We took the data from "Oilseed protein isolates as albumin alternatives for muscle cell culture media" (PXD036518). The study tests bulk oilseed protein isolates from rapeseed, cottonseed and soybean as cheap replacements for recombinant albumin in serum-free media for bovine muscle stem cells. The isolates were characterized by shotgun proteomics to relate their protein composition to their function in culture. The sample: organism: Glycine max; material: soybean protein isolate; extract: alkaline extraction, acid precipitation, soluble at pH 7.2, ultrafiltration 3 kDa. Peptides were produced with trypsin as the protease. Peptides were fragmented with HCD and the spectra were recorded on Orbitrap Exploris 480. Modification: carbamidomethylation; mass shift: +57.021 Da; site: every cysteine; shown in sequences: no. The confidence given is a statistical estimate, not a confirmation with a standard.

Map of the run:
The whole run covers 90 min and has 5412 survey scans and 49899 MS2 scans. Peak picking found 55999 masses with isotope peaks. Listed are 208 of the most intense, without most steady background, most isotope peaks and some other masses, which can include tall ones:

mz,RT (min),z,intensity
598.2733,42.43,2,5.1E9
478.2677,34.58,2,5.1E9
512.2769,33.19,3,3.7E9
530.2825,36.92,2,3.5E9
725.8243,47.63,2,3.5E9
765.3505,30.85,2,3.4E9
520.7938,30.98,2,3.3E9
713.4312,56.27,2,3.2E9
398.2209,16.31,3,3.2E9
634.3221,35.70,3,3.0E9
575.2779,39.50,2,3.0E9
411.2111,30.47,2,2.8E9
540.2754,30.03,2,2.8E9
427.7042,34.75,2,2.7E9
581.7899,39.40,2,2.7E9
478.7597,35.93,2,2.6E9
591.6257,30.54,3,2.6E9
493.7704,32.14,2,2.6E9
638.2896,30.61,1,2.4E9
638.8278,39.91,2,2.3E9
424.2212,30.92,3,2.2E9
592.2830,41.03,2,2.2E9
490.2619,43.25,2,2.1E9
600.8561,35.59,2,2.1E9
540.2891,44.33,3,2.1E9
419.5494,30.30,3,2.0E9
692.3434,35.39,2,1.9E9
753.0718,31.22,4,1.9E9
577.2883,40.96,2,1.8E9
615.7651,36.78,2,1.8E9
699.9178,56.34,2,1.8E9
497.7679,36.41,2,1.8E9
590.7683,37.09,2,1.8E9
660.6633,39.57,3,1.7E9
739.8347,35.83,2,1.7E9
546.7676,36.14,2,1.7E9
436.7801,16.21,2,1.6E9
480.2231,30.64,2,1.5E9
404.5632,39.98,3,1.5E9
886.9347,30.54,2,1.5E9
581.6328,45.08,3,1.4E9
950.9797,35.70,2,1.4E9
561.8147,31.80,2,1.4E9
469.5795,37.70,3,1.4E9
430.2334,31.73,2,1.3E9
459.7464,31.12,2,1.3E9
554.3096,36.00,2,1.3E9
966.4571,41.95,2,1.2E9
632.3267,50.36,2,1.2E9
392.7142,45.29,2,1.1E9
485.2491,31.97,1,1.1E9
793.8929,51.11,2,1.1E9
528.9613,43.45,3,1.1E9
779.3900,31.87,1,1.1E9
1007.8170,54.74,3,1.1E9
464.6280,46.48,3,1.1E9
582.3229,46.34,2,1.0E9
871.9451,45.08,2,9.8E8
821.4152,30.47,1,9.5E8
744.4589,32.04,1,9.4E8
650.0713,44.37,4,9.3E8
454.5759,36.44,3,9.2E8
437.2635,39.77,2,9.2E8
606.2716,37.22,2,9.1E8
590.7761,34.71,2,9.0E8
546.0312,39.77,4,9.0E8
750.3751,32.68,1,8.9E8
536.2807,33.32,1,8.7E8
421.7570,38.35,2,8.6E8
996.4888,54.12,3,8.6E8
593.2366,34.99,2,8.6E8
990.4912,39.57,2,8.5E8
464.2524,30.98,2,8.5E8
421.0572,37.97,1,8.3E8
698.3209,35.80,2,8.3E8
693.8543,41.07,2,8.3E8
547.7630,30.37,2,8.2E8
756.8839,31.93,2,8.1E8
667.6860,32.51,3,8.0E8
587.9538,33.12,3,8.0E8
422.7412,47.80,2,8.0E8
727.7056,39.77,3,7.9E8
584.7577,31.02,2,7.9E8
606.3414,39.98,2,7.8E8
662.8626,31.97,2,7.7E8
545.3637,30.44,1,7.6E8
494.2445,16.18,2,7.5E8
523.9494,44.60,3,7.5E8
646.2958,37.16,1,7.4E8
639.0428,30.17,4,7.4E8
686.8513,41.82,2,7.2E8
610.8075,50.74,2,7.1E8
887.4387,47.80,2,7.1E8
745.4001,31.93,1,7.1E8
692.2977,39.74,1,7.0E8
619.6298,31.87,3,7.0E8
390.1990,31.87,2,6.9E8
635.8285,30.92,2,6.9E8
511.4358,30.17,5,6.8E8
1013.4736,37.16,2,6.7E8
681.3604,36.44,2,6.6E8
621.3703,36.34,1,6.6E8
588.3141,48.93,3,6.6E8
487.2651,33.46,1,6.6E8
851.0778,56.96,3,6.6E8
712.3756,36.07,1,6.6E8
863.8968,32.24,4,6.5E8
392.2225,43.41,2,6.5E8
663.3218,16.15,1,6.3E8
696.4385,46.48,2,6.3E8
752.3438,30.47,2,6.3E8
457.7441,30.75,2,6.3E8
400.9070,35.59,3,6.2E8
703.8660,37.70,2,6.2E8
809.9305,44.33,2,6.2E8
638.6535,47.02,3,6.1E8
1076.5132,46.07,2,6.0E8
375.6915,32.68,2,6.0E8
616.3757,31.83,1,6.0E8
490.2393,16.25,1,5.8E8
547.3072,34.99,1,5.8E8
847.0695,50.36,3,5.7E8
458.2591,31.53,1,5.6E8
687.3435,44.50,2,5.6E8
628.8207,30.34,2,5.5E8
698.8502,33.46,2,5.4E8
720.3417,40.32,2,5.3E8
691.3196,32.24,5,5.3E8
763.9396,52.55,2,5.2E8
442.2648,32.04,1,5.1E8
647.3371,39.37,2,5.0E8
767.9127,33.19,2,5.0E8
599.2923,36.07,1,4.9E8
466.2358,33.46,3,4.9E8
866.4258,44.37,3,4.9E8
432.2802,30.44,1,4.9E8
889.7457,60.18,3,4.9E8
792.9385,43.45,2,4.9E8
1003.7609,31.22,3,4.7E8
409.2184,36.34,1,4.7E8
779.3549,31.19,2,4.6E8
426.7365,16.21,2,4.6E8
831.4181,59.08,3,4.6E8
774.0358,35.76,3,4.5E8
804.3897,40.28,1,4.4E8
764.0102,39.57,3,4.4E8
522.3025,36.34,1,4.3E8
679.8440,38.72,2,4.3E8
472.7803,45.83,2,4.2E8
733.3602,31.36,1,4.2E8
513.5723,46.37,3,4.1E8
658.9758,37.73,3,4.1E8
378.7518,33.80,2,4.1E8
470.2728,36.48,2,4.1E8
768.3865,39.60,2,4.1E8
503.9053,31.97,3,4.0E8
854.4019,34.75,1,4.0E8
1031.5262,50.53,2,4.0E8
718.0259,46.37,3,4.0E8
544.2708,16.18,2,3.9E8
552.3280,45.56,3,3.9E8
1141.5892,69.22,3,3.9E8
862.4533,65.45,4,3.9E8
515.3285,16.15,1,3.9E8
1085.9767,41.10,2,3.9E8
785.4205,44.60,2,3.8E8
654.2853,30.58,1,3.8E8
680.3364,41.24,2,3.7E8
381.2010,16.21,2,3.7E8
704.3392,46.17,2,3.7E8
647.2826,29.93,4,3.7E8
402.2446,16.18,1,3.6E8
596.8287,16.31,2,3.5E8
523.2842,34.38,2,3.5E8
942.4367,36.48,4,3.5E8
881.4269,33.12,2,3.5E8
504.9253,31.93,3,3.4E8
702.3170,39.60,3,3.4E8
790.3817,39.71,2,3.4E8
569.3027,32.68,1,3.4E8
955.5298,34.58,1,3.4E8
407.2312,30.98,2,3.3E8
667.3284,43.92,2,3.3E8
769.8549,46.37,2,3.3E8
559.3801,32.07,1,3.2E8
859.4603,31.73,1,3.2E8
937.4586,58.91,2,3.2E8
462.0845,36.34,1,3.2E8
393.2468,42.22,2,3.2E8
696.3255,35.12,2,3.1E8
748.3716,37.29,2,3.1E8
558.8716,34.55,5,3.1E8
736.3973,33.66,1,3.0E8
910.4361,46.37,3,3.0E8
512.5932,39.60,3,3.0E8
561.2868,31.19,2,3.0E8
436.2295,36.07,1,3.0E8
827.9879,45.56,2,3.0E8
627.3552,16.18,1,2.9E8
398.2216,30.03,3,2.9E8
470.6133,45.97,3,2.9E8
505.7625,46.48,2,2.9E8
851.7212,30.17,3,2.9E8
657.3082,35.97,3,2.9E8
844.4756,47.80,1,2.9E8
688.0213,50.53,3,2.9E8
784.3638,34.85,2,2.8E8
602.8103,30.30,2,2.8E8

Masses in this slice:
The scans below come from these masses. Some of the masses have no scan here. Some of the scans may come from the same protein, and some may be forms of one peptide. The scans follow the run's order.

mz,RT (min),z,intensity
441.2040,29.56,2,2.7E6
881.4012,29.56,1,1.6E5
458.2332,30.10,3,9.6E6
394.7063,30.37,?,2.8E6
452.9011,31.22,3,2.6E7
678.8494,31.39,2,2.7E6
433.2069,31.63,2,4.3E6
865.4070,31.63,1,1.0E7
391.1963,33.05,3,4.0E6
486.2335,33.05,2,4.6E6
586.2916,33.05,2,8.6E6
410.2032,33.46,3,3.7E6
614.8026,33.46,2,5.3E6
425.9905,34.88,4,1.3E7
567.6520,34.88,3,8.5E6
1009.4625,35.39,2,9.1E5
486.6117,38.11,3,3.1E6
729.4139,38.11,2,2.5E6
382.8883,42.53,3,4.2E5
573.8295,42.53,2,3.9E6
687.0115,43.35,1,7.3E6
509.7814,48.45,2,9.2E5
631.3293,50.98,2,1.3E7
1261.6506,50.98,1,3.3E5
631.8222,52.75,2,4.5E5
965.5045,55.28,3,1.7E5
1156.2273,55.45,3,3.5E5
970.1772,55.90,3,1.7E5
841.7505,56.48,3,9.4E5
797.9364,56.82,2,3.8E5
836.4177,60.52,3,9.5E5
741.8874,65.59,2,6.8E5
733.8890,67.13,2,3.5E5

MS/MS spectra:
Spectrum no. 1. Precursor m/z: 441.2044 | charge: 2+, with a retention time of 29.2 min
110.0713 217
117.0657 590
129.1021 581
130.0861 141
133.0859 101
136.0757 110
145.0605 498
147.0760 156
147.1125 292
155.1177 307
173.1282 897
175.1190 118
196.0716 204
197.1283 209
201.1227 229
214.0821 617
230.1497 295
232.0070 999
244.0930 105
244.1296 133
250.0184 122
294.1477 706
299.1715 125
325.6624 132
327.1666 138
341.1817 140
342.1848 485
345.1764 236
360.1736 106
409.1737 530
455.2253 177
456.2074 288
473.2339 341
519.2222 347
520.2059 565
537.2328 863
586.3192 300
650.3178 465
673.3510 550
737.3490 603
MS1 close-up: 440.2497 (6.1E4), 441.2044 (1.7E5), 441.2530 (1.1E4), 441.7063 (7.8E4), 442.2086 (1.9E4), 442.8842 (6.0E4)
Labelled peaks:
m/z 147.1125: y1
m/z 294.1477: y2
m/z 409.1737: y3
m/z 537.2328: y4
m/z 650.3178: y5
m/z 325.6624: y5^2
m/z 737.3490: y6
m/z 145.0605: b2
m/z 345.1764: b4
m/z 473.2339: b5
m/z 129.1021: y1-H2O
m/z 130.0861: y1-NH3
m/z 230.1497: y2-CH4SO
m/z 519.2222: y4-H2O
m/z 520.2059: y4-NH3
m/z 586.3192: y5-CH4SO
m/z 673.3510: y6-CH4SO
m/z 360.1736: y6-H2O^2
m/z 214.0821: b3-H2O
m/z 327.1666: b4-H2O
m/z 455.2253: b5-H2O
m/z 456.2074: b5-NH3
m/z 117.0657: a2
m/z 173.1282: internal-SL-CO
m/z 201.1227: internal-SL
m/z 244.0930: internal-QD
Suggested sequence: GSSLQDM[Oxidation]K
Assignment confidence: very strong, 99%
Runners-up: n/a
Source protein: Uncharacterized protein (LOC100306653, C6T0B5)

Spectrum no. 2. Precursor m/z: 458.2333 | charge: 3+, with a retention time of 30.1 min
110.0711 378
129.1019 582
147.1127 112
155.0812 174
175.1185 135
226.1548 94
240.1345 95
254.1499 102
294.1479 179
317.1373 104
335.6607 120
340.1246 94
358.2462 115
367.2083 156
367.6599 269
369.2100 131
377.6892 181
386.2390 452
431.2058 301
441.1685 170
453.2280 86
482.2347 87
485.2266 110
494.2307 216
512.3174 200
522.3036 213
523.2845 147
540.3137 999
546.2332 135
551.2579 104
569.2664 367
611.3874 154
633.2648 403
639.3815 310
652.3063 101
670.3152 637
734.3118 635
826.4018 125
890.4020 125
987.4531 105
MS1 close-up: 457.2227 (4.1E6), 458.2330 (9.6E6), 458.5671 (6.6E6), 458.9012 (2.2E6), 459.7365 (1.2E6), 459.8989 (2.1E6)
Labelled peaks:
m/z 147.1127: y1
m/z 294.1479: y2
m/z 431.2058: y3
m/z 546.2332: y4
m/z 633.2648: y5
m/z 317.1373: y5^2
m/z 734.3118: y6
m/z 367.6599: y6^2
m/z 890.4020: y8
m/z 987.4531: y9
m/z 494.2307: y9^2
m/z 386.2390: b4
m/z 540.3137: b6
m/z 639.3815: b7
m/z 129.1019: y1-H2O
m/z 367.2083: y3-CH4SO
m/z 482.2347: y4-CH4SO
m/z 569.2664: y5-CH4SO
m/z 670.3152: y6-CH4SO
m/z 335.6607: y6-CH4SO^2
m/z 826.4018: y8-CH4SO
m/z 485.2266: y9-H2O^2
m/z 369.2100: b4-NH3
m/z 522.3036: b6-H2O
m/z 523.2845: b6-NH3
m/z 358.2462: a4
m/z 512.3174: a6
m/z 611.3874: a7
m/z 155.0812: internal-PG
m/z 254.1499: internal-PGV
m/z 340.1246: internal-SDH
m/z 441.1685: internal-TSDH
m/z 110.0711: imm(H)
Suggested sequence: KGSIPGVTSDHM[Oxidation]K
Assignment confidence: very strong, 99%
Runners-up: n/a
Source protein: Uncharacterized protein (LOC100306653, C6T0B5)

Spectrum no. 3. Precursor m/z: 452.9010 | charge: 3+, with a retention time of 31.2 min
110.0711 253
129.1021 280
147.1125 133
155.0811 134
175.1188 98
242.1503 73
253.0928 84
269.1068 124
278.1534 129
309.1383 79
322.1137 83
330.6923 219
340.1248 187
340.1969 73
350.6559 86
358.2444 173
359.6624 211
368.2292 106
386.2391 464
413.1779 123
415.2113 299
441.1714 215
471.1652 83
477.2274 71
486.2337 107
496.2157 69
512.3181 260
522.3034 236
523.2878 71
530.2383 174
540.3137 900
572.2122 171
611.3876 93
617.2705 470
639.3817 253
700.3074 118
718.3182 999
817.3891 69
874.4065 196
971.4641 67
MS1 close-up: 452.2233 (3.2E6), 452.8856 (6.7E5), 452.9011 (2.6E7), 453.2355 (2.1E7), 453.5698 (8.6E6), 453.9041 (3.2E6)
Against scan 2, the neutral mass is about 16.00 Da lighter. Shared peaks include that scan's b4, b6, b7 and y1. Shifted by that mass, divided by the ion's charge: scan 2's y2 to 278.1534, y3 to 415.2113, y4 to 530.2383, y5 to 617.2705, y5^2 to 309.1383.
Labelled peaks:
m/z 147.1125: y1
m/z 278.1534: y2
m/z 415.2113: y3
m/z 530.2383: y4
m/z 617.2705: y5
m/z 309.1383: y5^2
m/z 718.3182: y6
m/z 359.6624: y6^2
m/z 817.3891: y7
m/z 874.4065: y8
m/z 971.4641: y9
m/z 486.2337: y9^2
m/z 386.2391: b4
m/z 242.1503: b5^2
m/z 540.3137: b6
m/z 639.3817: b7
m/z 129.1021: y1-H2O
m/z 700.3074: y6-H2O
m/z 350.6559: y6-H2O^2
m/z 477.2274: y9-H2O^2
m/z 368.2292: b4-H2O
m/z 522.3034: b6-H2O
m/z 523.2878: b6-NH3
m/z 358.2444: a4
m/z 512.3181: a6
m/z 611.3876: a7
m/z 155.0811: internal-PG
m/z 253.0928: internal-DH
m/z 269.1068: internal-HM
m/z 322.1137: internal-SDH-H2O
m/z 340.1248: internal-SDH
m/z 441.1714: internal-TSDH
m/z 471.1652: internal-SDHM
m/z 110.0711: imm(H)
Suggested sequence: KGSIPGVTSDHMK
Assignment confidence: very strong, 99%
Runners-up: n/a
Source protein: Uncharacterized protein (LOC100306653, C6T0B5)

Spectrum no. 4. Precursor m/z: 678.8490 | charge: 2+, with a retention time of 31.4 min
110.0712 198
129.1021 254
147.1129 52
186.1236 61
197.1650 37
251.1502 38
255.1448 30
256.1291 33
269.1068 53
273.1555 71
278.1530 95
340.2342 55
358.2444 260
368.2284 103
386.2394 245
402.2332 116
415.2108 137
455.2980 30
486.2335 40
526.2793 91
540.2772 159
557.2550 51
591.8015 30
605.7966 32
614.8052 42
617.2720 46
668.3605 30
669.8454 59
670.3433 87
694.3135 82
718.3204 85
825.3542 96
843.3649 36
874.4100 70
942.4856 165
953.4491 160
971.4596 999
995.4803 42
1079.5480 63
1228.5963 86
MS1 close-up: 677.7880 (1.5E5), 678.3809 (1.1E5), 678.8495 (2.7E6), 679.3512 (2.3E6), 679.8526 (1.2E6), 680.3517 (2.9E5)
The same neutral mass as scan 3, at another charge and at about the same time. Recurring here: that scan's y1, y2, y3, y5, y6, y8, y9 and y9^2.
Labelled peaks:
m/z 147.1129: y1
m/z 278.1530: y2
m/z 415.2108: y3
m/z 617.2720: y5
m/z 718.3204: y6
m/z 874.4100: y8
m/z 971.4596: y9
m/z 486.2335: y9^2
m/z 1228.5963: y12
m/z 614.8052: y12^2
m/z 186.1236: b2
m/z 273.1555: b3
m/z 386.2394: b4
m/z 942.4856: b10
m/z 1079.5480: b11
m/z 540.2772: b11^2
m/z 605.7966: b12^2
m/z 129.1021: y1-H2O
m/z 953.4491: y9-H2O
m/z 255.1448: b3-H2O
m/z 256.1291: b3-NH3
m/z 368.2284: b4-H2O
m/z 358.2444: a4
m/z 669.8454: p-H2O^2
m/z 670.3433: p-NH3^2
m/z 269.1068: internal-HM
m/z 557.2550: internal-PGVTSD
m/z 110.0712: imm(H)
Suggested sequence: KGSIPGVTSDHMK
Assignment confidence: very strong, 99%
Runners-up: n/a
Source protein: Uncharacterized protein (LOC100306653, C6T0B5)

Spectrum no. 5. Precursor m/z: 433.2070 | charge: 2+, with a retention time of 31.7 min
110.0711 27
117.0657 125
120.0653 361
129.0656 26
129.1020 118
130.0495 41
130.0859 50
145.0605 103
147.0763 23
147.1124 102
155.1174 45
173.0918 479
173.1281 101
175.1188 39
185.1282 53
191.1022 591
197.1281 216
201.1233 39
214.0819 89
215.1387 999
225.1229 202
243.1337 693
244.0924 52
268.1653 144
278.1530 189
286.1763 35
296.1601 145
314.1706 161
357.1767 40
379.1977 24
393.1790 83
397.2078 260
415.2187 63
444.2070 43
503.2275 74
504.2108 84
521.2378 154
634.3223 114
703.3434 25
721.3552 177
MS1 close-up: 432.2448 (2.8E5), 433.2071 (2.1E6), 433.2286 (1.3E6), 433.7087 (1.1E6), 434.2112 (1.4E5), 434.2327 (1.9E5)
Against scan 1, the neutral mass is about 15.99 Da lighter. Shared peaks include scan 1's b2 and y1. Moved by the same mass: scan 1's y2 to 278.1530, y3 to 393.1790, y4 to 521.2378, y5 to 634.3223, y6 to 721.3552.
Labelled peaks:
m/z 147.1124: y1
m/z 278.1530: y2
m/z 393.1790: y3
m/z 521.2378: y4
m/z 634.3223: y5
m/z 721.3552: y6
m/z 145.0605: b2
m/z 129.1020: y1-H2O
m/z 130.0859: y1-NH3
m/z 503.2275: y4-H2O
m/z 504.2108: y4-NH3
m/z 703.3434: y6-H2O
m/z 214.0819: b3-H2O
m/z 117.0657: a2
m/z 357.1767: internal-LQD
m/z 444.2070: internal-SLQD
Suggested sequence: GSSLQDMK
Assignment confidence: very strong, 99%
Runners-up: n/a
Source protein: Uncharacterized protein (LOC100306653, C6T0B5)

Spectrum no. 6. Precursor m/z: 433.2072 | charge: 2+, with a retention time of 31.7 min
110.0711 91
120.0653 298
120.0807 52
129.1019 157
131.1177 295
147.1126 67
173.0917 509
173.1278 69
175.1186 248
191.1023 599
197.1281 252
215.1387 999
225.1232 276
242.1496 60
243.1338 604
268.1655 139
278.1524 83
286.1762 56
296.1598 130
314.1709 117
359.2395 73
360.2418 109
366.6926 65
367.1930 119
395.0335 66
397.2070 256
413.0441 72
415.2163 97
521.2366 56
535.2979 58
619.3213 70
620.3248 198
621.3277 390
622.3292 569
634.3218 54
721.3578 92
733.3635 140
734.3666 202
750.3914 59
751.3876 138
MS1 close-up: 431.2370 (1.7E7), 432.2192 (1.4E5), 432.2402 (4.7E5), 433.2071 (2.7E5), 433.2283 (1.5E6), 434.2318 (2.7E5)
The same precursor as scan 5 and at about the same time. Shared peaks include that scan's y1, y2, y4, y5 and y6.
Labelled peaks:
m/z 147.1126: y1
m/z 278.1524: y2
m/z 521.2366: y4
m/z 634.3218: y5
m/z 721.3578: y6
m/z 129.1019: y1-H2O
Suggested sequence: GSSLQDMK
Assignment confidence: strong, 90%
Runners-up: n/a
Source protein: Uncharacterized protein (LOC100306653, C6T0B5)

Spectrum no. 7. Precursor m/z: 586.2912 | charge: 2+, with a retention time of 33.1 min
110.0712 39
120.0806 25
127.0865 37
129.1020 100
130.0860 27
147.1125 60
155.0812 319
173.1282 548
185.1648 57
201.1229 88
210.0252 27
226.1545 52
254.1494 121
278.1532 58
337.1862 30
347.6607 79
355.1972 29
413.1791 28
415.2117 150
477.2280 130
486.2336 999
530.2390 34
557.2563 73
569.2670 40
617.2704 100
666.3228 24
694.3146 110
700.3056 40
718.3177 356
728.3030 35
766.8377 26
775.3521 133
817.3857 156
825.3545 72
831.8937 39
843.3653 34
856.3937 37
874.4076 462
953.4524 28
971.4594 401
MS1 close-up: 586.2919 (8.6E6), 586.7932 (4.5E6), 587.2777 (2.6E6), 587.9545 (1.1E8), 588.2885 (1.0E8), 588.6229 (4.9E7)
Relative to scan 3, this peptide measures about 185.11 Da lighter. The peaks in common include that scan's y3, y4, y5, y6, y7, y8, y9 and y9^2. Shifted by that mass: scan 3's b4 to 201.1229 (b2 here), b6 to 355.1972 (b4 here).
Labelled peaks:
m/z 147.1125: y1
m/z 278.1532: y2
m/z 415.2117: y3
m/z 530.2390: y4
m/z 617.2704: y5
m/z 718.3177: y6
m/z 817.3857: y7
m/z 874.4076: y8
m/z 971.4594: y9
m/z 486.2336: y9^2
m/z 201.1229: b2
m/z 355.1972: b4
m/z 129.1020: y1-H2O
m/z 130.0860: y1-NH3
m/z 700.3056: y6-H2O
m/z 856.3937: y8-H2O
m/z 953.4524: y9-H2O
m/z 477.2280: y9-H2O^2
m/z 337.1862: b4-H2O
m/z 173.1282: a2
m/z 127.0865: internal-PG-CO
m/z 155.0812: internal-PG
m/z 254.1494: internal-PGV
m/z 557.2563: internal-PGVTSD
m/z 110.0712: imm(H)
Suggested sequence: SIPGVTSDHMK
Assignment confidence: very strong, 99%
Runners-up: n/a
Source protein: Uncharacterized protein (LOC100306653, C6T0B5)

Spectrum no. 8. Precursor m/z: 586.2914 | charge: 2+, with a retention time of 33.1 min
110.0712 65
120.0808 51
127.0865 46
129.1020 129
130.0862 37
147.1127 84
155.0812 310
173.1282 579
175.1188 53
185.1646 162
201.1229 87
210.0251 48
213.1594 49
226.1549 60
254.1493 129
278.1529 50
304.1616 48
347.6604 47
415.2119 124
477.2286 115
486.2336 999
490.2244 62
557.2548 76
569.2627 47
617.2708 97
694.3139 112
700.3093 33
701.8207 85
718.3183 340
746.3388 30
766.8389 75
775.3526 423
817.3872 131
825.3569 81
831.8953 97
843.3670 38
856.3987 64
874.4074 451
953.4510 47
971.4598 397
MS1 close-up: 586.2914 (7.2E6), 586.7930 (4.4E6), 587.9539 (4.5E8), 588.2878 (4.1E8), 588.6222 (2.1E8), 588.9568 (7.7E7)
Same precursor as scan 7 and at about the same time. Recurring here: that scan's y2, y3, y5, y6, y7, y8, y9 and y9^2.
Labelled peaks:
m/z 147.1127: y1
m/z 278.1529: y2
m/z 415.2119: y3
m/z 617.2708: y5
m/z 718.3183: y6
m/z 817.3872: y7
m/z 874.4074: y8
m/z 971.4598: y9
m/z 486.2336: y9^2
m/z 201.1229: b2
m/z 129.1020: y1-H2O
m/z 130.0862: y1-NH3
m/z 700.3093: y6-H2O
m/z 856.3987: y8-H2O
m/z 953.4510: y9-H2O
m/z 477.2286: y9-H2O^2
m/z 173.1282: a2
m/z 127.0865: internal-PG-CO
m/z 155.0812: internal-PG
m/z 254.1493: internal-PGV
m/z 557.2548: internal-PGVTSD
m/z 110.0712: imm(H)
Suggested sequence: SIPGVTSDHMK
Assignment confidence: very strong, 99%
Runners-up: n/a
Source protein: Uncharacterized protein (LOC100306653, C6T0B5)

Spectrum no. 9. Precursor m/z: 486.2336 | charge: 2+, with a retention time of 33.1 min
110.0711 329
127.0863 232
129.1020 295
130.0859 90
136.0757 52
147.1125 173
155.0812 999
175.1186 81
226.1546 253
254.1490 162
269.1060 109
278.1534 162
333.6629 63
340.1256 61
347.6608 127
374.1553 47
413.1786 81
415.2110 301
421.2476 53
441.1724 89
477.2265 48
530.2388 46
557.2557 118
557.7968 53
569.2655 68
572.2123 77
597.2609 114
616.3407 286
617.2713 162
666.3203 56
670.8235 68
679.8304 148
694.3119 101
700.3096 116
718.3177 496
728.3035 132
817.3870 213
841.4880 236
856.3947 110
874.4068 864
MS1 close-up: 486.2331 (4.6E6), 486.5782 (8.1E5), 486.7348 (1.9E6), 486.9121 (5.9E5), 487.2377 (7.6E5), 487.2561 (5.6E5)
Relative to scan 7, the neutral mass is about 200.12 Da lighter. The two peak together, so the shorter may have broken off the longer in the ion source. The peaks in common include scan 7's y1, y2, y3, y4, y5, y6, y7 and y8. Shifted by that mass: scan 7's b4 to 155.0812 (b2 here).
Labelled peaks:
m/z 147.1125: y1
m/z 278.1534: y2
m/z 415.2110: y3
m/z 530.2388: y4
m/z 617.2713: y5
m/z 718.3177: y6
m/z 817.3870: y7
m/z 874.4068: y8
m/z 155.0812: b2
m/z 254.1490: b3
m/z 557.2557: b6
m/z 694.3119: b7
m/z 347.6608: b7^2
m/z 413.1786: b8^2
m/z 129.1020: y1-H2O
m/z 130.0859: y1-NH3
m/z 700.3096: y6-H2O
m/z 856.3947: y8-H2O
m/z 127.0863: a2
m/z 226.1546: a3
m/z 666.3203: a7
m/z 477.2265: p-H2O^2
m/z 269.1060: internal-HM
m/z 340.1256: internal-SDH
m/z 441.1724: internal-TSDH
m/z 110.0711: imm(H)
Suggested sequence: PGVTSDHMK
Assignment confidence: very strong, 99%
Runners-up: n/a
Source protein: Uncharacterized protein (LOC100306653, C6T0B5)

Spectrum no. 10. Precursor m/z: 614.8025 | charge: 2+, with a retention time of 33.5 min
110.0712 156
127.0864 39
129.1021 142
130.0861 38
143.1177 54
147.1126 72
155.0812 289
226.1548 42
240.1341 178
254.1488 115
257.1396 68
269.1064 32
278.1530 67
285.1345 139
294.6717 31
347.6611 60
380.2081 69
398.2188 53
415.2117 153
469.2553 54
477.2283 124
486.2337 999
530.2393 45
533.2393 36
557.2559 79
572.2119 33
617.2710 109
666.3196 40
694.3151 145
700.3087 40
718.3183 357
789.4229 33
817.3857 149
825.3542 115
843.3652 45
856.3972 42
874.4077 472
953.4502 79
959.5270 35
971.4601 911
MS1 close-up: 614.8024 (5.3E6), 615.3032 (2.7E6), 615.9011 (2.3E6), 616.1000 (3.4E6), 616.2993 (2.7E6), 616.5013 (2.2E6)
Relative to scan 8, this peptide measures about 57.02 Da heavier. Recurring here: scan 8's y2, y3, y5, y6, y7, y8, y9 and y9^2.
Labelled peaks:
m/z 147.1126: y1
m/z 278.1530: y2
m/z 415.2117: y3
m/z 530.2393: y4
m/z 617.2710: y5
m/z 718.3183: y6
m/z 817.3857: y7
m/z 874.4077: y8
m/z 971.4601: y9
m/z 486.2337: y9^2
m/z 129.1021: y1-H2O
m/z 130.0861: y1-NH3
m/z 700.3087: y6-H2O
m/z 856.3972: y8-H2O
m/z 953.4502: y9-H2O
m/z 477.2283: y9-H2O^2
m/z 240.1341: b3-H2O
m/z 127.0864: internal-PG-CO
m/z 155.0812: internal-PG
m/z 254.1488: internal-PGV
m/z 269.1064: internal-HM
m/z 557.2559: internal-PGVTSD
m/z 110.0712: imm(H)
Suggested sequence: GSIPGVTSDHMK
Assignment confidence: very strong, 99%
Runners-up: n/a
Source protein: Uncharacterized protein (LOC100306653, C6T0B5)

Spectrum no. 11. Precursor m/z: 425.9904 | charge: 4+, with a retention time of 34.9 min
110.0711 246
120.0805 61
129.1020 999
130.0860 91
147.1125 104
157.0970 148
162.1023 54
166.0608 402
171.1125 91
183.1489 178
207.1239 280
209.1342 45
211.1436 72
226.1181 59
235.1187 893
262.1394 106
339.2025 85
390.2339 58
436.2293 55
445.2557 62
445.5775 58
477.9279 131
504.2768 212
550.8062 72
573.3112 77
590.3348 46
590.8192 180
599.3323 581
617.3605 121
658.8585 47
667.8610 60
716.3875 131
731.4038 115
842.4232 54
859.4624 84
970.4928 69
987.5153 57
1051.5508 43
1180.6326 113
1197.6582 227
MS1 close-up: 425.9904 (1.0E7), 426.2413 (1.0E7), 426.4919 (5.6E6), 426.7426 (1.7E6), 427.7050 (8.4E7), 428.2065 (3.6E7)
Labelled peaks:
m/z 147.1125: y1
m/z 262.1394: y2
m/z 390.2339: y3
m/z 504.2768: y4
m/z 617.3605: y5
m/z 731.4038: y6
m/z 859.4624: y7
m/z 987.5153: y8
m/z 550.8062: y9^2
m/z 667.8610: y11^2
m/z 445.5775: y11^3
m/z 716.3875: y12^2
m/z 477.9279: y12^3
m/z 171.1125: b2
m/z 129.1020: y1-H2O
m/z 130.0860: y1-NH3
m/z 970.4928: y8-NH3
m/z 658.8585: y11-H2O^2
m/z 590.3348: b11-H2O^2
m/z 157.0970: internal-GV
m/z 183.1489: internal-PL-CO
m/z 207.1239: internal-PH-CO
m/z 211.1436: internal-PL
m/z 235.1187: internal-PH
m/z 339.2025: internal-PLQ
m/z 445.2557: internal-PHPL
m/z 573.3112: internal-PHPLQ
m/z 110.0711: imm(H)
Suggested sequence: LGVPHPLQQNLNKDK
Assignment confidence: very strong, 99%
Runners-up: n/a
Source protein: Uncharacterized protein (LOC100306653, C6T0B5)

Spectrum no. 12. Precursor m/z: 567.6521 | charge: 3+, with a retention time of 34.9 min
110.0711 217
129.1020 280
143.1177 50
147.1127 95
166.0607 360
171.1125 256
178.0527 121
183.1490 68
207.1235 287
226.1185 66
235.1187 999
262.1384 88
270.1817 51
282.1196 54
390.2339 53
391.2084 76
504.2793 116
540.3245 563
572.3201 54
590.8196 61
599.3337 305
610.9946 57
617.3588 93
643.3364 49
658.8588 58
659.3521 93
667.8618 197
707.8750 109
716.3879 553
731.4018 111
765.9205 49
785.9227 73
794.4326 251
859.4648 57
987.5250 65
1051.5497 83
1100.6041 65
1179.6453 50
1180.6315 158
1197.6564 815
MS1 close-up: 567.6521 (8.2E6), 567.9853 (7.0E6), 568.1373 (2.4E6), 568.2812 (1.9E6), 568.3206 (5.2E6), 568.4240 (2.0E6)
The same neutral mass as scan 11, in a different charge state and at about the same time. The peaks in common include scan 11's y3, y4, y5, y6, y7, y8, y11^2 and y12^2.
Labelled peaks:
m/z 147.1127: y1
m/z 262.1384: y2
m/z 390.2339: y3
m/z 504.2793: y4
m/z 617.3588: y5
m/z 731.4018: y6
m/z 859.4648: y7
m/z 987.5250: y8
m/z 1100.6041: y9
m/z 667.8618: y11^2
m/z 716.3879: y12^2
m/z 765.9205: y13^2
m/z 794.4326: y14^2
m/z 171.1125: b2
m/z 270.1817: b3
m/z 1197.6564: b11
m/z 599.3337: b11^2
m/z 129.1020: y1-H2O
m/z 658.8588: y11-H2O^2
m/z 659.3521: y11-NH3^2
m/z 707.8750: y12-NH3^2
m/z 785.9227: y14-NH3^2
m/z 1179.6453: b11-H2O
m/z 1180.6315: b11-NH3
m/z 590.8196: b11-NH3^2
m/z 143.1177: a2
m/z 207.1235: internal-PH-CO
m/z 235.1187: internal-PH
m/z 391.2084: internal-GVPH
m/z 110.0711: imm(H)
Suggested sequence: LGVPHPLQQNLNKDK
Assignment confidence: very strong, 99%
Runners-up: n/a
Source protein: Uncharacterized protein (LOC100306653, C6T0B5)

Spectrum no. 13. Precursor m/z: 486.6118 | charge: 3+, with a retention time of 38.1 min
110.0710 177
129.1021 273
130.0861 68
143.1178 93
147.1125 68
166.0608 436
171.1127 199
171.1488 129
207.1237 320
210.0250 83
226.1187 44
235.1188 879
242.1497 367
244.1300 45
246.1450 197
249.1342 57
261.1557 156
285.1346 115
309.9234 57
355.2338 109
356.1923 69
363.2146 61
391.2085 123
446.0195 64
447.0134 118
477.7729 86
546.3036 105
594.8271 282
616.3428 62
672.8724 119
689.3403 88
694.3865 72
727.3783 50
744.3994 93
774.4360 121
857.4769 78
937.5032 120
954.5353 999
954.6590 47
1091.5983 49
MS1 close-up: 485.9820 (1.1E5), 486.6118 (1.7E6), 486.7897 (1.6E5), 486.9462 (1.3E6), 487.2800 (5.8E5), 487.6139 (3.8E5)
Against scan 11, this peptide measures about 243.12 Da lighter. Shared peaks include that scan's b2 and y1. Shifted by that mass, divided by the ion's charge: scan 11's y4 to 261.1557 (y2 here), y7 to 616.3428 (y5 here), y8 to 744.3994 (y6 here), y11^2 to 546.3036 (y9^2 here), y12^2 to 594.8271 (y10^2 here).
Labelled peaks:
m/z 147.1125: y1
m/z 261.1557: y2
m/z 616.3428: y5
m/z 744.3994: y6
m/z 857.4769: y7
m/z 954.5353: y8
m/z 477.7729: y8^2
m/z 1091.5983: y9
m/z 546.3036: y9^2
m/z 594.8271: y10^2
m/z 672.8724: y12^2
m/z 171.1127: b2
m/z 129.1021: y1-H2O
m/z 130.0861: y1-NH3
m/z 244.1300: y2-NH3
m/z 727.3783: y6-NH3
m/z 937.5032: y8-NH3
m/z 143.1178: a2
m/z 207.1237: internal-PH-CO
m/z 235.1188: internal-PH
m/z 242.1497: internal-LQ
m/z 356.1923: internal-QNL
m/z 391.2085: internal-GVPH
m/z 694.3865: internal-PLQQNL
m/z 110.0710: imm(H)
Suggested sequence: LGVPHPLQQNLNK
Assignment confidence: very strong, 99%
Runners-up: n/a
Source protein: Uncharacterized protein (LOC100306653, C6T0B5)

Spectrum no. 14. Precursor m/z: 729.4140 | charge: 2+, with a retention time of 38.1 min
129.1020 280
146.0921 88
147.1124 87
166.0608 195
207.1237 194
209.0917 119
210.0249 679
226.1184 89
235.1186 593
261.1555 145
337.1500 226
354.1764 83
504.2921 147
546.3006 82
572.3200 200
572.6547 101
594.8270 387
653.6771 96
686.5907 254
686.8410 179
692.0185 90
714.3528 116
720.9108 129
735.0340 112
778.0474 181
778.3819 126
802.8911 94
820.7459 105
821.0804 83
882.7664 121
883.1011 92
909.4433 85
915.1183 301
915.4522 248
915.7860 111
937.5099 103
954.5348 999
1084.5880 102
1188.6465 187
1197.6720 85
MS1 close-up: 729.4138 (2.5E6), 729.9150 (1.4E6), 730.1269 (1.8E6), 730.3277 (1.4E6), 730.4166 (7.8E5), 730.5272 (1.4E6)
The same neutral mass as scan 13, in a different charge state and at about the same time. The peaks in common include scan 13's y1, y2, y8, y9^2 and y10^2.
Labelled peaks:
m/z 147.1124: y1
m/z 261.1555: y2
m/z 954.5348: y8
m/z 546.3006: y9^2
m/z 1188.6465: y10
m/z 594.8270: y10^2
m/z 504.2921: b5
m/z 1084.5880: b10
m/z 1197.6720: b11
m/z 129.1020: y1-H2O
m/z 937.5099: y8-NH3
Suggested sequence: LGVPHPLQQNLNK
Assignment confidence: very strong, 99%
Runners-up: n/a
Source protein: Uncharacterized protein (LOC100306653, C6T0B5)

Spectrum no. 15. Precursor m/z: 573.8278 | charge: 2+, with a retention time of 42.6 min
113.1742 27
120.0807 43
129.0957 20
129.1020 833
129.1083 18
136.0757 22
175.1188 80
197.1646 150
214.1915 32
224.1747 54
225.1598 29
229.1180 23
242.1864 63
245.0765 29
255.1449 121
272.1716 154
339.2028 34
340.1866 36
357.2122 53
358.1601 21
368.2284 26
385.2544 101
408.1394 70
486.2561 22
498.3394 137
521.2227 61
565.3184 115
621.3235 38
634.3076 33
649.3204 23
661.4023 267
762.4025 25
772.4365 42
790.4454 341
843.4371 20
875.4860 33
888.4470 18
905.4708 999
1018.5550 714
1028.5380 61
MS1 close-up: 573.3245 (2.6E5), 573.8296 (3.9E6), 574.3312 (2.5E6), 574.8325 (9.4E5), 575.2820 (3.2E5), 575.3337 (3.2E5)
Labelled peaks:
m/z 175.1188: y1
m/z 272.1716: y2
m/z 385.2544: y3
m/z 498.3394: y4
m/z 661.4023: y5
m/z 790.4454: y6
m/z 905.4708: y7
m/z 1018.5550: y8
m/z 242.1864: b2
m/z 357.2122: b3
m/z 486.2561: b4
m/z 649.3204: b5
m/z 762.4025: b6
m/z 875.4860: b7
m/z 255.1449: y2-NH3
m/z 368.2284: y3-NH3
m/z 772.4365: y6-H2O
m/z 888.4470: y7-NH3
m/z 224.1747: b2-H2O
m/z 225.1598: b2-NH3
m/z 339.2028: b3-H2O
m/z 340.1866: b3-NH3
m/z 214.1915: a2
m/z 621.3235: a5
m/z 565.3184: p-NH3^2
m/z 229.1180: internal-LD
m/z 245.0765: internal-DE
m/z 358.1601: internal-LDE
m/z 408.1394: internal-DEY
m/z 521.2227: internal-LDEY
m/z 136.0757: imm(Y)
Suggested sequence: KLDEYLLPR
Assignment confidence: very strong, 99%
Runners-up: n/a
Source protein: Translation elongation factor EF1B beta/delta subunit guanine nucleotide exchange domain-containing protein (LOC100499878, I1JXJ3)

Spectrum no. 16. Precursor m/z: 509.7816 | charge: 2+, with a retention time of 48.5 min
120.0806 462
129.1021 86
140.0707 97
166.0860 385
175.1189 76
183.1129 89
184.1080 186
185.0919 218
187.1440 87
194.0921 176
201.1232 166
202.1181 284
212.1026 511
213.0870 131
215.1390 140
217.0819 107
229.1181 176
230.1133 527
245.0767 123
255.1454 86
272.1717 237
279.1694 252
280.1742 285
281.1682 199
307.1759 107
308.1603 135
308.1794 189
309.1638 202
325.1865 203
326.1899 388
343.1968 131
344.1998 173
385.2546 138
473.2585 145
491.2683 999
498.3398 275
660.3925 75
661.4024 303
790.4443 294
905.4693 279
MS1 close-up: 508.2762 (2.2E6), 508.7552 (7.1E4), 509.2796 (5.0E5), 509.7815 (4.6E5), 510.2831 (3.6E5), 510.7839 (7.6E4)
Compared with scan 15, this peptide measures about 128.09 Da lighter. The peaks in common include that scan's y1, y2, y3, y4, y5, y6 and y7. Shifted by that mass: that scan's b3 to 229.1181 (b2 here).
Labelled peaks:
m/z 175.1189: y1
m/z 272.1717: y2
m/z 385.2546: y3
m/z 498.3398: y4
m/z 661.4024: y5
m/z 790.4443: y6
m/z 905.4693: y7
m/z 229.1181: b2
m/z 255.1454: y2-NH3
m/z 201.1232: a2
Suggested sequence: LDEYLLPR
Assignment confidence: very strong, 99%
Runners-up: n/a
Source protein: Translation elongation factor EF1B beta/delta subunit guanine nucleotide exchange domain-containing protein (LOC100499878, I1JXJ3)

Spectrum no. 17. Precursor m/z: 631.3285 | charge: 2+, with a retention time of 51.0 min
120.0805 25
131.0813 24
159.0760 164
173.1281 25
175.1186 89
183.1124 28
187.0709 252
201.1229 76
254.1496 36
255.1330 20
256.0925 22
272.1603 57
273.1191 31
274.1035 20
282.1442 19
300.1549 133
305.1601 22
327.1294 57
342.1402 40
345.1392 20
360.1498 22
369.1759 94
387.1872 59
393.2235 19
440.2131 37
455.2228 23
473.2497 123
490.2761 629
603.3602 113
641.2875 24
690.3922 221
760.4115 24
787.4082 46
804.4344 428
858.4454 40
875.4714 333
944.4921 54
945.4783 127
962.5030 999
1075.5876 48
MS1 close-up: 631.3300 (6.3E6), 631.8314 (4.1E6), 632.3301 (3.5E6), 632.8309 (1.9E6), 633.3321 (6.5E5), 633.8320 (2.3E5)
Labelled peaks:
m/z 175.1186: y1
m/z 393.2235: y3
m/z 490.2761: y4
m/z 603.3602: y5
m/z 690.3922: y6
m/z 804.4344: y7
m/z 875.4714: y8
m/z 962.5030: y9
m/z 1075.5876: y10
m/z 187.0709: b2
m/z 300.1549: b3
m/z 387.1872: b4
m/z 305.1601: y2-NH3
m/z 473.2497: y4-NH3
m/z 787.4082: y7-NH3
m/z 858.4454: y8-NH3
m/z 944.4921: y9-H2O
m/z 945.4783: y9-NH3
m/z 282.1442: b3-H2O
m/z 369.1759: b4-H2O
m/z 440.2131: b5-H2O
m/z 641.2875: b7-H2O
m/z 159.0760: a2
m/z 272.1603: a3
m/z 173.1281: internal-IS-CO
m/z 183.1124: internal-IS-H2O
m/z 201.1229: internal-IS
m/z 273.1191: internal-SAN
m/z 360.1498: internal-SANS
m/z 120.0805: imm(F)
Suggested sequence: DAISANSIPAFR
Assignment confidence: very strong, 99%
Runners-up: n/a
Source protein: Uncharacterized protein (LOC100306653, C6T0B5)

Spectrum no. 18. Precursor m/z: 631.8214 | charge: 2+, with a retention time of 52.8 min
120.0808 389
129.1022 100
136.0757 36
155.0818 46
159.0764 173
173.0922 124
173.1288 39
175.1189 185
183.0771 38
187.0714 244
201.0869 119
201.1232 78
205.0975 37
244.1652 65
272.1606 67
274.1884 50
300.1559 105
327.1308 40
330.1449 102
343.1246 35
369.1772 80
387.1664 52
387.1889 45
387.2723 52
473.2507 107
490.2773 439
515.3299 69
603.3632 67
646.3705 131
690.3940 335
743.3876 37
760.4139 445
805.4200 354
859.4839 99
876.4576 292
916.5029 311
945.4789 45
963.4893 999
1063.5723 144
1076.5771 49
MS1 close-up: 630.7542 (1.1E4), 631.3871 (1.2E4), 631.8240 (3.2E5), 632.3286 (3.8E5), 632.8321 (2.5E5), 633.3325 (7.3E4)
Against scan 17, this peptide measures about 0.99 Da heavier. Shared peaks include scan 17's b2, b3, b4, y1, y4, y5 and y6. Shifted by that mass: that scan's y7 to 805.4200, y8 to 876.4576, y9 to 963.4893, y10 to 1076.5771.
Labelled peaks:
m/z 175.1189: y1
m/z 490.2773: y4
m/z 603.3632: y5
m/z 690.3940: y6
m/z 805.4200: y7
m/z 876.4576: y8
m/z 963.4893: y9
m/z 1076.5771: y10
m/z 187.0714: b2
m/z 300.1559: b3
m/z 387.1889: b4
m/z 473.2507: y4-NH3
m/z 945.4789: y9-H2O
m/z 369.1772: b4-H2O
m/z 159.0764: a2
m/z 272.1606: a3
m/z 173.1288: internal-IS-CO
m/z 201.1232: internal-IS
m/z 120.0808: imm(F)
Suggested sequence: DAISAN[Deamidated]SIPAFR
Assignment confidence: very strong, 99%
Runners-up: n/a
Source protein: Uncharacterized protein (LOC100306653, C6T0B5)

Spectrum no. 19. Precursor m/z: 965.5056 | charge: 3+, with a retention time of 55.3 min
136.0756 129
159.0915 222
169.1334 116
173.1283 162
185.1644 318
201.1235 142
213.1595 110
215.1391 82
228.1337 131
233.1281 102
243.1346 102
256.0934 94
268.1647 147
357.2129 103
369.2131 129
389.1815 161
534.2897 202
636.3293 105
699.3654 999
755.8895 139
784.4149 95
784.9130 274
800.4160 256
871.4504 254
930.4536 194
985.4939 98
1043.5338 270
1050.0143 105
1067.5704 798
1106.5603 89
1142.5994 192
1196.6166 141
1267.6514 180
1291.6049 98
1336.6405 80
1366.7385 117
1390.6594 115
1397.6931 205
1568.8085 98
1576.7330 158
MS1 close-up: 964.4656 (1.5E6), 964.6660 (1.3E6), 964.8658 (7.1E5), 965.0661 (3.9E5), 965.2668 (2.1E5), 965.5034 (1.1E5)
Labelled peaks:
m/z 699.3654: y7
m/z 800.4160: y8
m/z 871.4504: y9
m/z 1067.5704: y11
m/z 534.2897: y11^2
m/z 1196.6166: y12
m/z 1267.6514: y13
m/z 201.1235: b2
m/z 357.2129: b4
m/z 930.4536: b11
m/z 1043.5338: b12
m/z 1142.5994: b13
m/z 1397.6931: b16-H2O
m/z 173.1283: a2
m/z 185.1644: internal-VI-CO
m/z 213.1595: internal-VI
m/z 268.1647: internal-PVA
m/z 369.2131: internal-PVAT
Suggested sequence: ISGVSGEGSGVIVEGSLVAEPVATPPAADTK
Assignment confidence: strong, 90%
Runners-up: n/a
Source protein: Translation elongation factor EF1B beta/delta subunit guanine nucleotide exchange domain-containing protein (LOC100499878, I1JXJ3)

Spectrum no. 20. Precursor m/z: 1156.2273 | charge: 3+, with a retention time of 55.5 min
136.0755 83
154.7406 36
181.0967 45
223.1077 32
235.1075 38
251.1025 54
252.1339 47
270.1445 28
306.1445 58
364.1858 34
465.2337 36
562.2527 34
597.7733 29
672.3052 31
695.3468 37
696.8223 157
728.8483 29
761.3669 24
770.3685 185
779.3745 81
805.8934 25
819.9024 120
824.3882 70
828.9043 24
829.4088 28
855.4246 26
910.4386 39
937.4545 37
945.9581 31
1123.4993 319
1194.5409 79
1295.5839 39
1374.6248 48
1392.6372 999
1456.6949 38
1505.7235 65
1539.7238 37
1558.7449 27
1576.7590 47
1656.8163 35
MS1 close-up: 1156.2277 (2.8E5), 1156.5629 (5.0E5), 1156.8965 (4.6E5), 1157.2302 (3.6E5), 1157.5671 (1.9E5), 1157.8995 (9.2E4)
Labelled peaks:
m/z 695.3468: y6
m/z 824.3882: y7
m/z 1123.4993: y10
m/z 562.2527: y10^2
m/z 1194.5409: y11
m/z 597.7733: y11^2
m/z 1295.5839: y12
m/z 1392.6372: y13
m/z 696.8223: y13^2
m/z 1505.7235: y14
m/z 1576.7590: y15
m/z 251.1025: b2
m/z 364.1858: b3
m/z 465.2337: b4
m/z 672.3052: b12^2
m/z 1456.6949: b13
m/z 728.8483: b13^2
m/z 779.3745: b14^2
m/z 1656.8163: b15
m/z 828.9043: b15^2
m/z 910.4386: b16^2
m/z 945.9581: b17^2
m/z 1374.6248: y13-H2O
m/z 1558.7449: y15-H2O
m/z 1539.7238: b14-H2O
m/z 770.3685: b14-H2O^2
m/z 819.9024: b15-H2O^2
m/z 223.1077: a2
m/z 235.1075: internal-YA
m/z 252.1339: internal-PTA-H2O
m/z 270.1445: internal-PTA
m/z 306.1445: internal-YAA
m/z 136.0755: imm(Y)
m/z 829.4088: b15^2 isotope
Suggested sequence: SYITGYQATKDDLTVYAALPTAPSDEYGNVSR
Assignment confidence: very strong, 99%
Runners-up: n/a
Source protein: Translation elongation factor EF1B beta/delta subunit guanine nucleotide exchange domain-containing protein (LOC100499878, I1JXJ3)

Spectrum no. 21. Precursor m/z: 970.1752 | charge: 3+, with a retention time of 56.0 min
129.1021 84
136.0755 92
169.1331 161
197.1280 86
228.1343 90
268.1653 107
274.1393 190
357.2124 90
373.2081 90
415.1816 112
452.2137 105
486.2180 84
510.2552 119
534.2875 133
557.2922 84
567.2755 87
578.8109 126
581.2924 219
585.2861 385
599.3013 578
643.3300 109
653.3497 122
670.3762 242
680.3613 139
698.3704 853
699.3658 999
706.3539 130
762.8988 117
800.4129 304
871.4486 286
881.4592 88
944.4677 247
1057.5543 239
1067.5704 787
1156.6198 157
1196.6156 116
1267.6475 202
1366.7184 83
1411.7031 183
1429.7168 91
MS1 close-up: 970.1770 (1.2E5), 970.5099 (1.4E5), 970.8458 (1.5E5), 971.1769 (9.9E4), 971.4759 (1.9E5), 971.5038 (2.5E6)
Labelled peaks:
m/z 699.3658: y7
m/z 800.4129: y8
m/z 871.4486: y9
m/z 1067.5704: y11
m/z 534.2875: y11^2
m/z 1196.6156: y12
m/z 1267.6475: y13
m/z 1366.7184: y14
m/z 357.2124: b4
m/z 944.4677: b11
m/z 1057.5543: b12
m/z 1156.6198: b13
m/z 1429.7168: b16
m/z 129.1021: y1-H2O
m/z 585.2861: y6-NH3
m/z 1411.7031: b16-H2O
m/z 169.1331: internal-PV-CO
m/z 197.1280: internal-PV
m/z 268.1653: internal-PVA
m/z 452.2137: internal-PPAAD
Suggested sequence: ISGVTGEGSGVIVEGSLVAEPVATPPAADTK
Assignment confidence: strong, 90%
Runners-up: n/a
Source protein: a variant or close relative of Translation elongation factor EF1B beta/delta subunit guanine nucleotide exchange domain-containing protein (LOC100499878, I1JXJ3)

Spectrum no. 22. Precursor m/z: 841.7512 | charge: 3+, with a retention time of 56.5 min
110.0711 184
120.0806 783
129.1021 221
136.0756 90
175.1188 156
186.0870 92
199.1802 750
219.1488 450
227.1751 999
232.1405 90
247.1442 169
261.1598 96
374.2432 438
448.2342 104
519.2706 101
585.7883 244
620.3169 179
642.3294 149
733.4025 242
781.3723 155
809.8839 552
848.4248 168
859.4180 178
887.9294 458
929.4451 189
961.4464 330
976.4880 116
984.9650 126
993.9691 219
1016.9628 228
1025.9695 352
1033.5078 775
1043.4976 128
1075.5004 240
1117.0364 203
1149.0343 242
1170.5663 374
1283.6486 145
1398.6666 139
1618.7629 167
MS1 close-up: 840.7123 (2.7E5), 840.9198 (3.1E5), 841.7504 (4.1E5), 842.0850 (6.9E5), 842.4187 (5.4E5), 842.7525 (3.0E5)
Labelled peaks:
m/z 175.1188: y1
m/z 448.2342: y4
m/z 519.2706: y5
m/z 620.3169: y6
m/z 733.4025: y7
m/z 848.4248: y8
m/z 976.4880: y9
m/z 1033.5078: y10
m/z 1170.5663: y11
m/z 585.7883: y11^2
m/z 1283.6486: y12
m/z 642.3294: y12^2
m/z 1398.6666: y13
m/z 781.3723: y14^2
m/z 1618.7629: y15
m/z 809.8839: y15^2
m/z 859.4180: y16^2
m/z 887.9294: y17^2
m/z 961.4464: y18^2
m/z 1025.9695: y19^2
m/z 1075.5004: y20^2
m/z 1149.0343: y21^2
m/z 227.1751: b2
m/z 374.2432: b3
m/z 929.4451: y18-CH4SO^2
m/z 993.9691: y19-CH4SO^2
m/z 1016.9628: y19-H2O^2
m/z 1043.4976: y20-CH4SO^2
m/z 1117.0364: y21-CH4SO^2
m/z 199.1802: a2
m/z 186.0870: internal-GQ
m/z 219.1488: internal-FV-CO
m/z 247.1442: internal-FV
m/z 261.1598: internal-LF
m/z 110.0711: imm(H)
m/z 120.0806: imm(F)
m/z 136.0756: imm(Y)
Suggested sequence: LLFVEM[Oxidation]GVGYDLHGQDITAAAMR
Assignment confidence: very strong, 99%
Runners-up: n/a
Source protein: Uncharacterized protein (LOC100306653, C6T0B5)

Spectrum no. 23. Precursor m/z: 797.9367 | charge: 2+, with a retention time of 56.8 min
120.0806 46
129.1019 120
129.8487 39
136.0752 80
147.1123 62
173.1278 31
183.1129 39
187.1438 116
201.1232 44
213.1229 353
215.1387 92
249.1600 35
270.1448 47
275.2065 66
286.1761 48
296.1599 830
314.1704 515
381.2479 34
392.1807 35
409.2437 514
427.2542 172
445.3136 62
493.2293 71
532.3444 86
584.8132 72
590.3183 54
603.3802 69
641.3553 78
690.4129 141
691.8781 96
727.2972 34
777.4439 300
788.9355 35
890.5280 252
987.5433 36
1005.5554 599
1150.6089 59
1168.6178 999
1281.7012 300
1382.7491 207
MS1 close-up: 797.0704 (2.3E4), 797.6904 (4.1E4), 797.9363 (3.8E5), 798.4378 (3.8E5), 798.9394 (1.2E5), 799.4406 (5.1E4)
Labelled peaks:
m/z 147.1123: y1
m/z 275.2065: y2
m/z 445.3136: y4
m/z 532.3444: y5
m/z 603.3802: y6
m/z 690.4129: y7
m/z 777.4439: y8
m/z 890.5280: y9
m/z 1005.5554: y10
m/z 1168.6178: y11
m/z 584.8132: y11^2
m/z 1281.7012: y12
m/z 641.3553: y12^2
m/z 1382.7491: y13
m/z 691.8781: y13^2
m/z 213.1229: b2
m/z 314.1704: b3
m/z 427.2542: b4
m/z 590.3183: b5
m/z 129.1019: y1-H2O
m/z 987.5433: y10-H2O
m/z 1150.6089: y11-H2O
m/z 296.1599: b3-H2O
m/z 409.2437: b4-H2O
m/z 286.1761: a3
m/z 788.9355: p-H2O^2
m/z 173.1278: internal-VT-CO
m/z 183.1129: internal-VT-H2O
m/z 187.1438: internal-TL-CO
m/z 201.1232: internal-VT
m/z 215.1387: internal-TL
m/z 392.1807: internal-LYD
m/z 493.2293: internal-TLYD
m/z 136.0752: imm(Y)
Suggested sequence: [Acetyl]-AVTLYDLSSASGLKK
Assignment confidence: very strong, 99%
Runners-up: n/a
Source protein: Translation elongation factor EF1B beta/delta subunit guanine nucleotide exchange domain-containing protein (LOC100499878, I1JXJ3)

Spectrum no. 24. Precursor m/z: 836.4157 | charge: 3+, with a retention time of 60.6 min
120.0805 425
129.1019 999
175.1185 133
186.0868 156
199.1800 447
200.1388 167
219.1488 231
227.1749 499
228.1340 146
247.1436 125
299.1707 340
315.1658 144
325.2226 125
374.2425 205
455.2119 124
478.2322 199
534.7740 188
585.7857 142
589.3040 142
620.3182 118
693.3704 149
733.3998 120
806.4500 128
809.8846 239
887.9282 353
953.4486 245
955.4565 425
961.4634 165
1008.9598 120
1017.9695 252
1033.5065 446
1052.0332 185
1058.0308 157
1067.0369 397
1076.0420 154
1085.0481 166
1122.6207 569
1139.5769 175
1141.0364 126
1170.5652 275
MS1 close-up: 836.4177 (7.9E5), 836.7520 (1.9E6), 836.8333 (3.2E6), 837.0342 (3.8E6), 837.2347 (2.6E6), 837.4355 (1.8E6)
Against scan 22, the neutral mass is about 16.01 Da lighter. The peaks in common include that scan's b2, b3, y1, y6, y10, y11, y11^2 and y15^2. Shifted by that mass, divided by the ion's charge: scan 22's y18^2 to 953.4486, y19^2 to 1017.9695, y21^2 to 1141.0364.
Labelled peaks:
m/z 175.1185: y1
m/z 620.3182: y6
m/z 1033.5065: y10
m/z 1170.5652: y11
m/z 585.7857: y11^2
m/z 809.8846: y15^2
m/z 953.4486: y18^2
m/z 1017.9695: y19^2
m/z 1141.0364: y21^2
m/z 227.1749: b2
m/z 374.2425: b3
m/z 733.3998: b6
m/z 887.9282: b16^2
m/z 1008.9598: y19-H2O^2
m/z 199.1800: a2
m/z 186.0868: internal-GQ
m/z 219.1488: internal-FV-CO
m/z 247.1436: internal-FV
m/z 315.1658: internal-TAAA
m/z 120.0805: imm(F)
Suggested sequence: LLFVEMGVGYDLHGQDITAAAMR
Assignment confidence: very strong, 99%
Runners-up: n/a
Source protein: Uncharacterized protein (LOC100306653, C6T0B5)

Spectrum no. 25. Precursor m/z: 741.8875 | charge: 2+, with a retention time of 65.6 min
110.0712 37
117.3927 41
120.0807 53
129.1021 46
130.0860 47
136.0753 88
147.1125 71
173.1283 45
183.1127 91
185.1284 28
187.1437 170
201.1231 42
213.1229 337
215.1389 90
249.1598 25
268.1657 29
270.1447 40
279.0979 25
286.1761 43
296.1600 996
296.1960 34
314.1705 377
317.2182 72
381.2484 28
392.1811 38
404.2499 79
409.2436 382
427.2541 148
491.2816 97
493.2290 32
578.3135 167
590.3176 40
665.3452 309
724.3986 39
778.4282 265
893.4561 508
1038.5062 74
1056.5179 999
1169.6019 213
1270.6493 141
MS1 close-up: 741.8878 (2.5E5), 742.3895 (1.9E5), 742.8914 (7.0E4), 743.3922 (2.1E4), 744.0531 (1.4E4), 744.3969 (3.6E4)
Labelled peaks:
m/z 147.1125: y1
m/z 317.2182: y3
m/z 404.2499: y4
m/z 491.2816: y5
m/z 578.3135: y6
m/z 665.3452: y7
m/z 778.4282: y8
m/z 893.4561: y9
m/z 1056.5179: y10
m/z 1169.6019: y11
m/z 1270.6493: y12
m/z 213.1229: b2
m/z 314.1705: b3
m/z 427.2541: b4
m/z 590.3176: b5
m/z 129.1021: y1-H2O
m/z 130.0860: y1-NH3
m/z 1038.5062: y10-H2O
m/z 296.1600: b3-H2O
m/z 409.2436: b4-H2O
m/z 185.1284: a2
m/z 286.1761: a3
m/z 173.1283: internal-VT-CO
m/z 183.1127: internal-VT-H2O
m/z 187.1437: internal-TL-CO
m/z 201.1231: internal-VT
m/z 215.1389: internal-TL
m/z 279.0979: internal-YD
m/z 392.1811: internal-LYD
m/z 493.2290: internal-TLYD
m/z 136.0753: imm(Y)
Suggested sequence: [Acetyl]-AVTLYDLSSSSGLK
Assignment confidence: very strong, 99%
Runners-up: n/a
Source protein: a variant or close relative of Translation elongation factor EF1B beta/delta subunit guanine nucleotide exchange domain-containing protein (LOC100499878, I1JXJ3)

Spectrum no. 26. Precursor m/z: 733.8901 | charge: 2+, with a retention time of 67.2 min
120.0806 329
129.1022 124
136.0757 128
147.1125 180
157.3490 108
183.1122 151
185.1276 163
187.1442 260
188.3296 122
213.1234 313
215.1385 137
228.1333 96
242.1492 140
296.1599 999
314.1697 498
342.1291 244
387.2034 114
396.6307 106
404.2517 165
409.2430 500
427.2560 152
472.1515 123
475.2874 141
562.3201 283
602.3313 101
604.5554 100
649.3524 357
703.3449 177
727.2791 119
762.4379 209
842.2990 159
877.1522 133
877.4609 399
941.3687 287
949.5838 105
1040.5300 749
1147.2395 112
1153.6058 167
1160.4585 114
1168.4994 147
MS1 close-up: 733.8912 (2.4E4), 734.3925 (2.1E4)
Against scan 23, this peptide measures about 128.09 Da lighter. Shared peaks include that scan's b2, b3, b4 and y1. Moved by the same mass: that scan's y5 to 404.2517 (y4 here), y6 to 475.2874 (y5 here), y7 to 562.3201 (y6 here), y8 to 649.3524 (y7 here), y9 to 762.4379 (y8 here).
Labelled peaks:
m/z 147.1125: y1
m/z 404.2517: y4
m/z 475.2874: y5
m/z 562.3201: y6
m/z 649.3524: y7
m/z 762.4379: y8
m/z 877.4609: y9
m/z 1040.5300: y10
m/z 1153.6058: y11
m/z 213.1234: b2
m/z 314.1697: b3
m/z 427.2560: b4
m/z 129.1022: y1-H2O
m/z 296.1599: b3-H2O
m/z 409.2430: b4-H2O
m/z 185.1276: a2
m/z 187.1442: internal-TL-CO
m/z 215.1385: internal-TL
m/z 136.0757: imm(Y)
Suggested sequence: [Acetyl]-AVTLYDLSSASGLK
Assignment confidence: very strong, 99%
Runners-up: n/a
Source protein: Translation elongation factor EF1B beta/delta subunit guanine nucleotide exchange domain-containing protein (LOC100499878, I1JXJ3)

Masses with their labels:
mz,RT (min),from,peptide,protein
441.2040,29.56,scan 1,GSSLQDM[Oxidation]K,Uncharacterized protein (C6T0B5)
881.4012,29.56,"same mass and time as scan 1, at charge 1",GSSLQDM[Oxidation]K,Uncharacterized protein (C6T0B5)
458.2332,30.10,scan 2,KGSIPGVTSDHM[Oxidation]K,Uncharacterized protein (C6T0B5)
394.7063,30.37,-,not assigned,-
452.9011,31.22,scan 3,KGSIPGVTSDHMK,Uncharacterized protein (C6T0B5)
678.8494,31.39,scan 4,KGSIPGVTSDHMK,Uncharacterized protein (C6T0B5)
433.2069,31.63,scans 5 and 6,GSSLQDMK,Uncharacterized protein (C6T0B5)
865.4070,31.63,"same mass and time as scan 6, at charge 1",GSSLQDMK,Uncharacterized protein (C6T0B5)
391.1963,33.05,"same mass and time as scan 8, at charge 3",SIPGVTSDHMK,Uncharacterized protein (C6T0B5)
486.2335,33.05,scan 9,PGVTSDHMK,Uncharacterized protein (C6T0B5)
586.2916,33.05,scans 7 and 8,SIPGVTSDHMK,Uncharacterized protein (C6T0B5)
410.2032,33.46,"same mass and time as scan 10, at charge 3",GSIPGVTSDHMK,Uncharacterized protein (C6T0B5)
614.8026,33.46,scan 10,GSIPGVTSDHMK,Uncharacterized protein (C6T0B5)
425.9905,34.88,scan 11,LGVPHPLQQNLNKDK,Uncharacterized protein (C6T0B5)
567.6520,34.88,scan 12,LGVPHPLQQNLNKDK,Uncharacterized protein (C6T0B5)
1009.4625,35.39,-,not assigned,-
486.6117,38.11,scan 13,LGVPHPLQQNLNK,Uncharacterized protein (C6T0B5)
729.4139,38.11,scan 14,LGVPHPLQQNLNK,Uncharacterized protein (C6T0B5)
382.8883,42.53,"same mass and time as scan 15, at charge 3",KLDEYLLPR,Translation elongation factor EF1B beta/delta subunit guanine nucleotide exchange domain-containing protein (I1JXJ3)
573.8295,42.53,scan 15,KLDEYLLPR,Translation elongation factor EF1B beta/delta subunit guanine nucleotide exchange domain-containing protein (I1JXJ3)
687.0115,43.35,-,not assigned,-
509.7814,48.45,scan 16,LDEYLLPR,Translation elongation factor EF1B beta/delta subunit guanine nucleotide exchange domain-containing protein (I1JXJ3)
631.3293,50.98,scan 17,DAISANSIPAFR,Uncharacterized protein (C6T0B5)
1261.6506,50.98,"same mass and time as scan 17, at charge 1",DAISANSIPAFR,Uncharacterized protein (C6T0B5)
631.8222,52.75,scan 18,DAISAN[Deamidated]SIPAFR,Uncharacterized protein (C6T0B5)
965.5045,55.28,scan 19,ISGVSGEGSGVIVEGSLVAEPVATPPAADTK,Translation elongation factor EF1B beta/delta subunit guanine nucleotide exchange domain-containing protein (I1JXJ3)
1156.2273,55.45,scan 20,SYITGYQATKDDLTVYAALPTAPSDEYGNVSR,Translation elongation factor EF1B beta/delta subunit guanine nucleotide exchange domain-containing protein (I1JXJ3)
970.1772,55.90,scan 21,ISGVTGEGSGVIVEGSLVAEPVATPPAADTK,a variant or close relative of Translation elongation factor EF1B beta/delta subunit guanine nucleotide exchange domain-containing protein (I1JXJ3)
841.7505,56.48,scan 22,LLFVEM[Oxidation]GVGYDLHGQDITAAAMR,Uncharacterized protein (C6T0B5)
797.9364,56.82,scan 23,[Acetyl]-AVTLYDLSSASGLKK,Translation elongation factor EF1B beta/delta subunit guanine nucleotide exchange domain-containing protein (I1JXJ3)
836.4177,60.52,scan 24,LLFVEMGVGYDLHGQDITAAAMR,Uncharacterized protein (C6T0B5)
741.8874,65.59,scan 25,[Acetyl]-AVTLYDLSSSSGLK,a variant or close relative of Translation elongation factor EF1B beta/delta subunit guanine nucleotide exchange domain-containing protein (I1JXJ3)
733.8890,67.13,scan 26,[Acetyl]-AVTLYDLSSASGLK,Translation elongation factor EF1B beta/delta subunit guanine nucleotide exchange domain-containing protein (I1JXJ3)

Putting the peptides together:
- Scans 1, 2, 3, 4, 5, 6, 7, 8, 9, 10, 11, 12, 13, 14, 17, 18, 22 and 24: 9 peptides of Uncharacterized protein (LOC100306653, C6T0B5). These scans cover residues 7-37, 41-65 and 70-84 of its 129 residues.
- Scans 15, 16, 19, 20, 21, 23, 25 and 26: 8 peptides of Translation elongation factor EF1B beta/delta subunit guanine nucleotide exchange domain-containing protein (LOC100499878, I1JXJ3) or of its close relatives.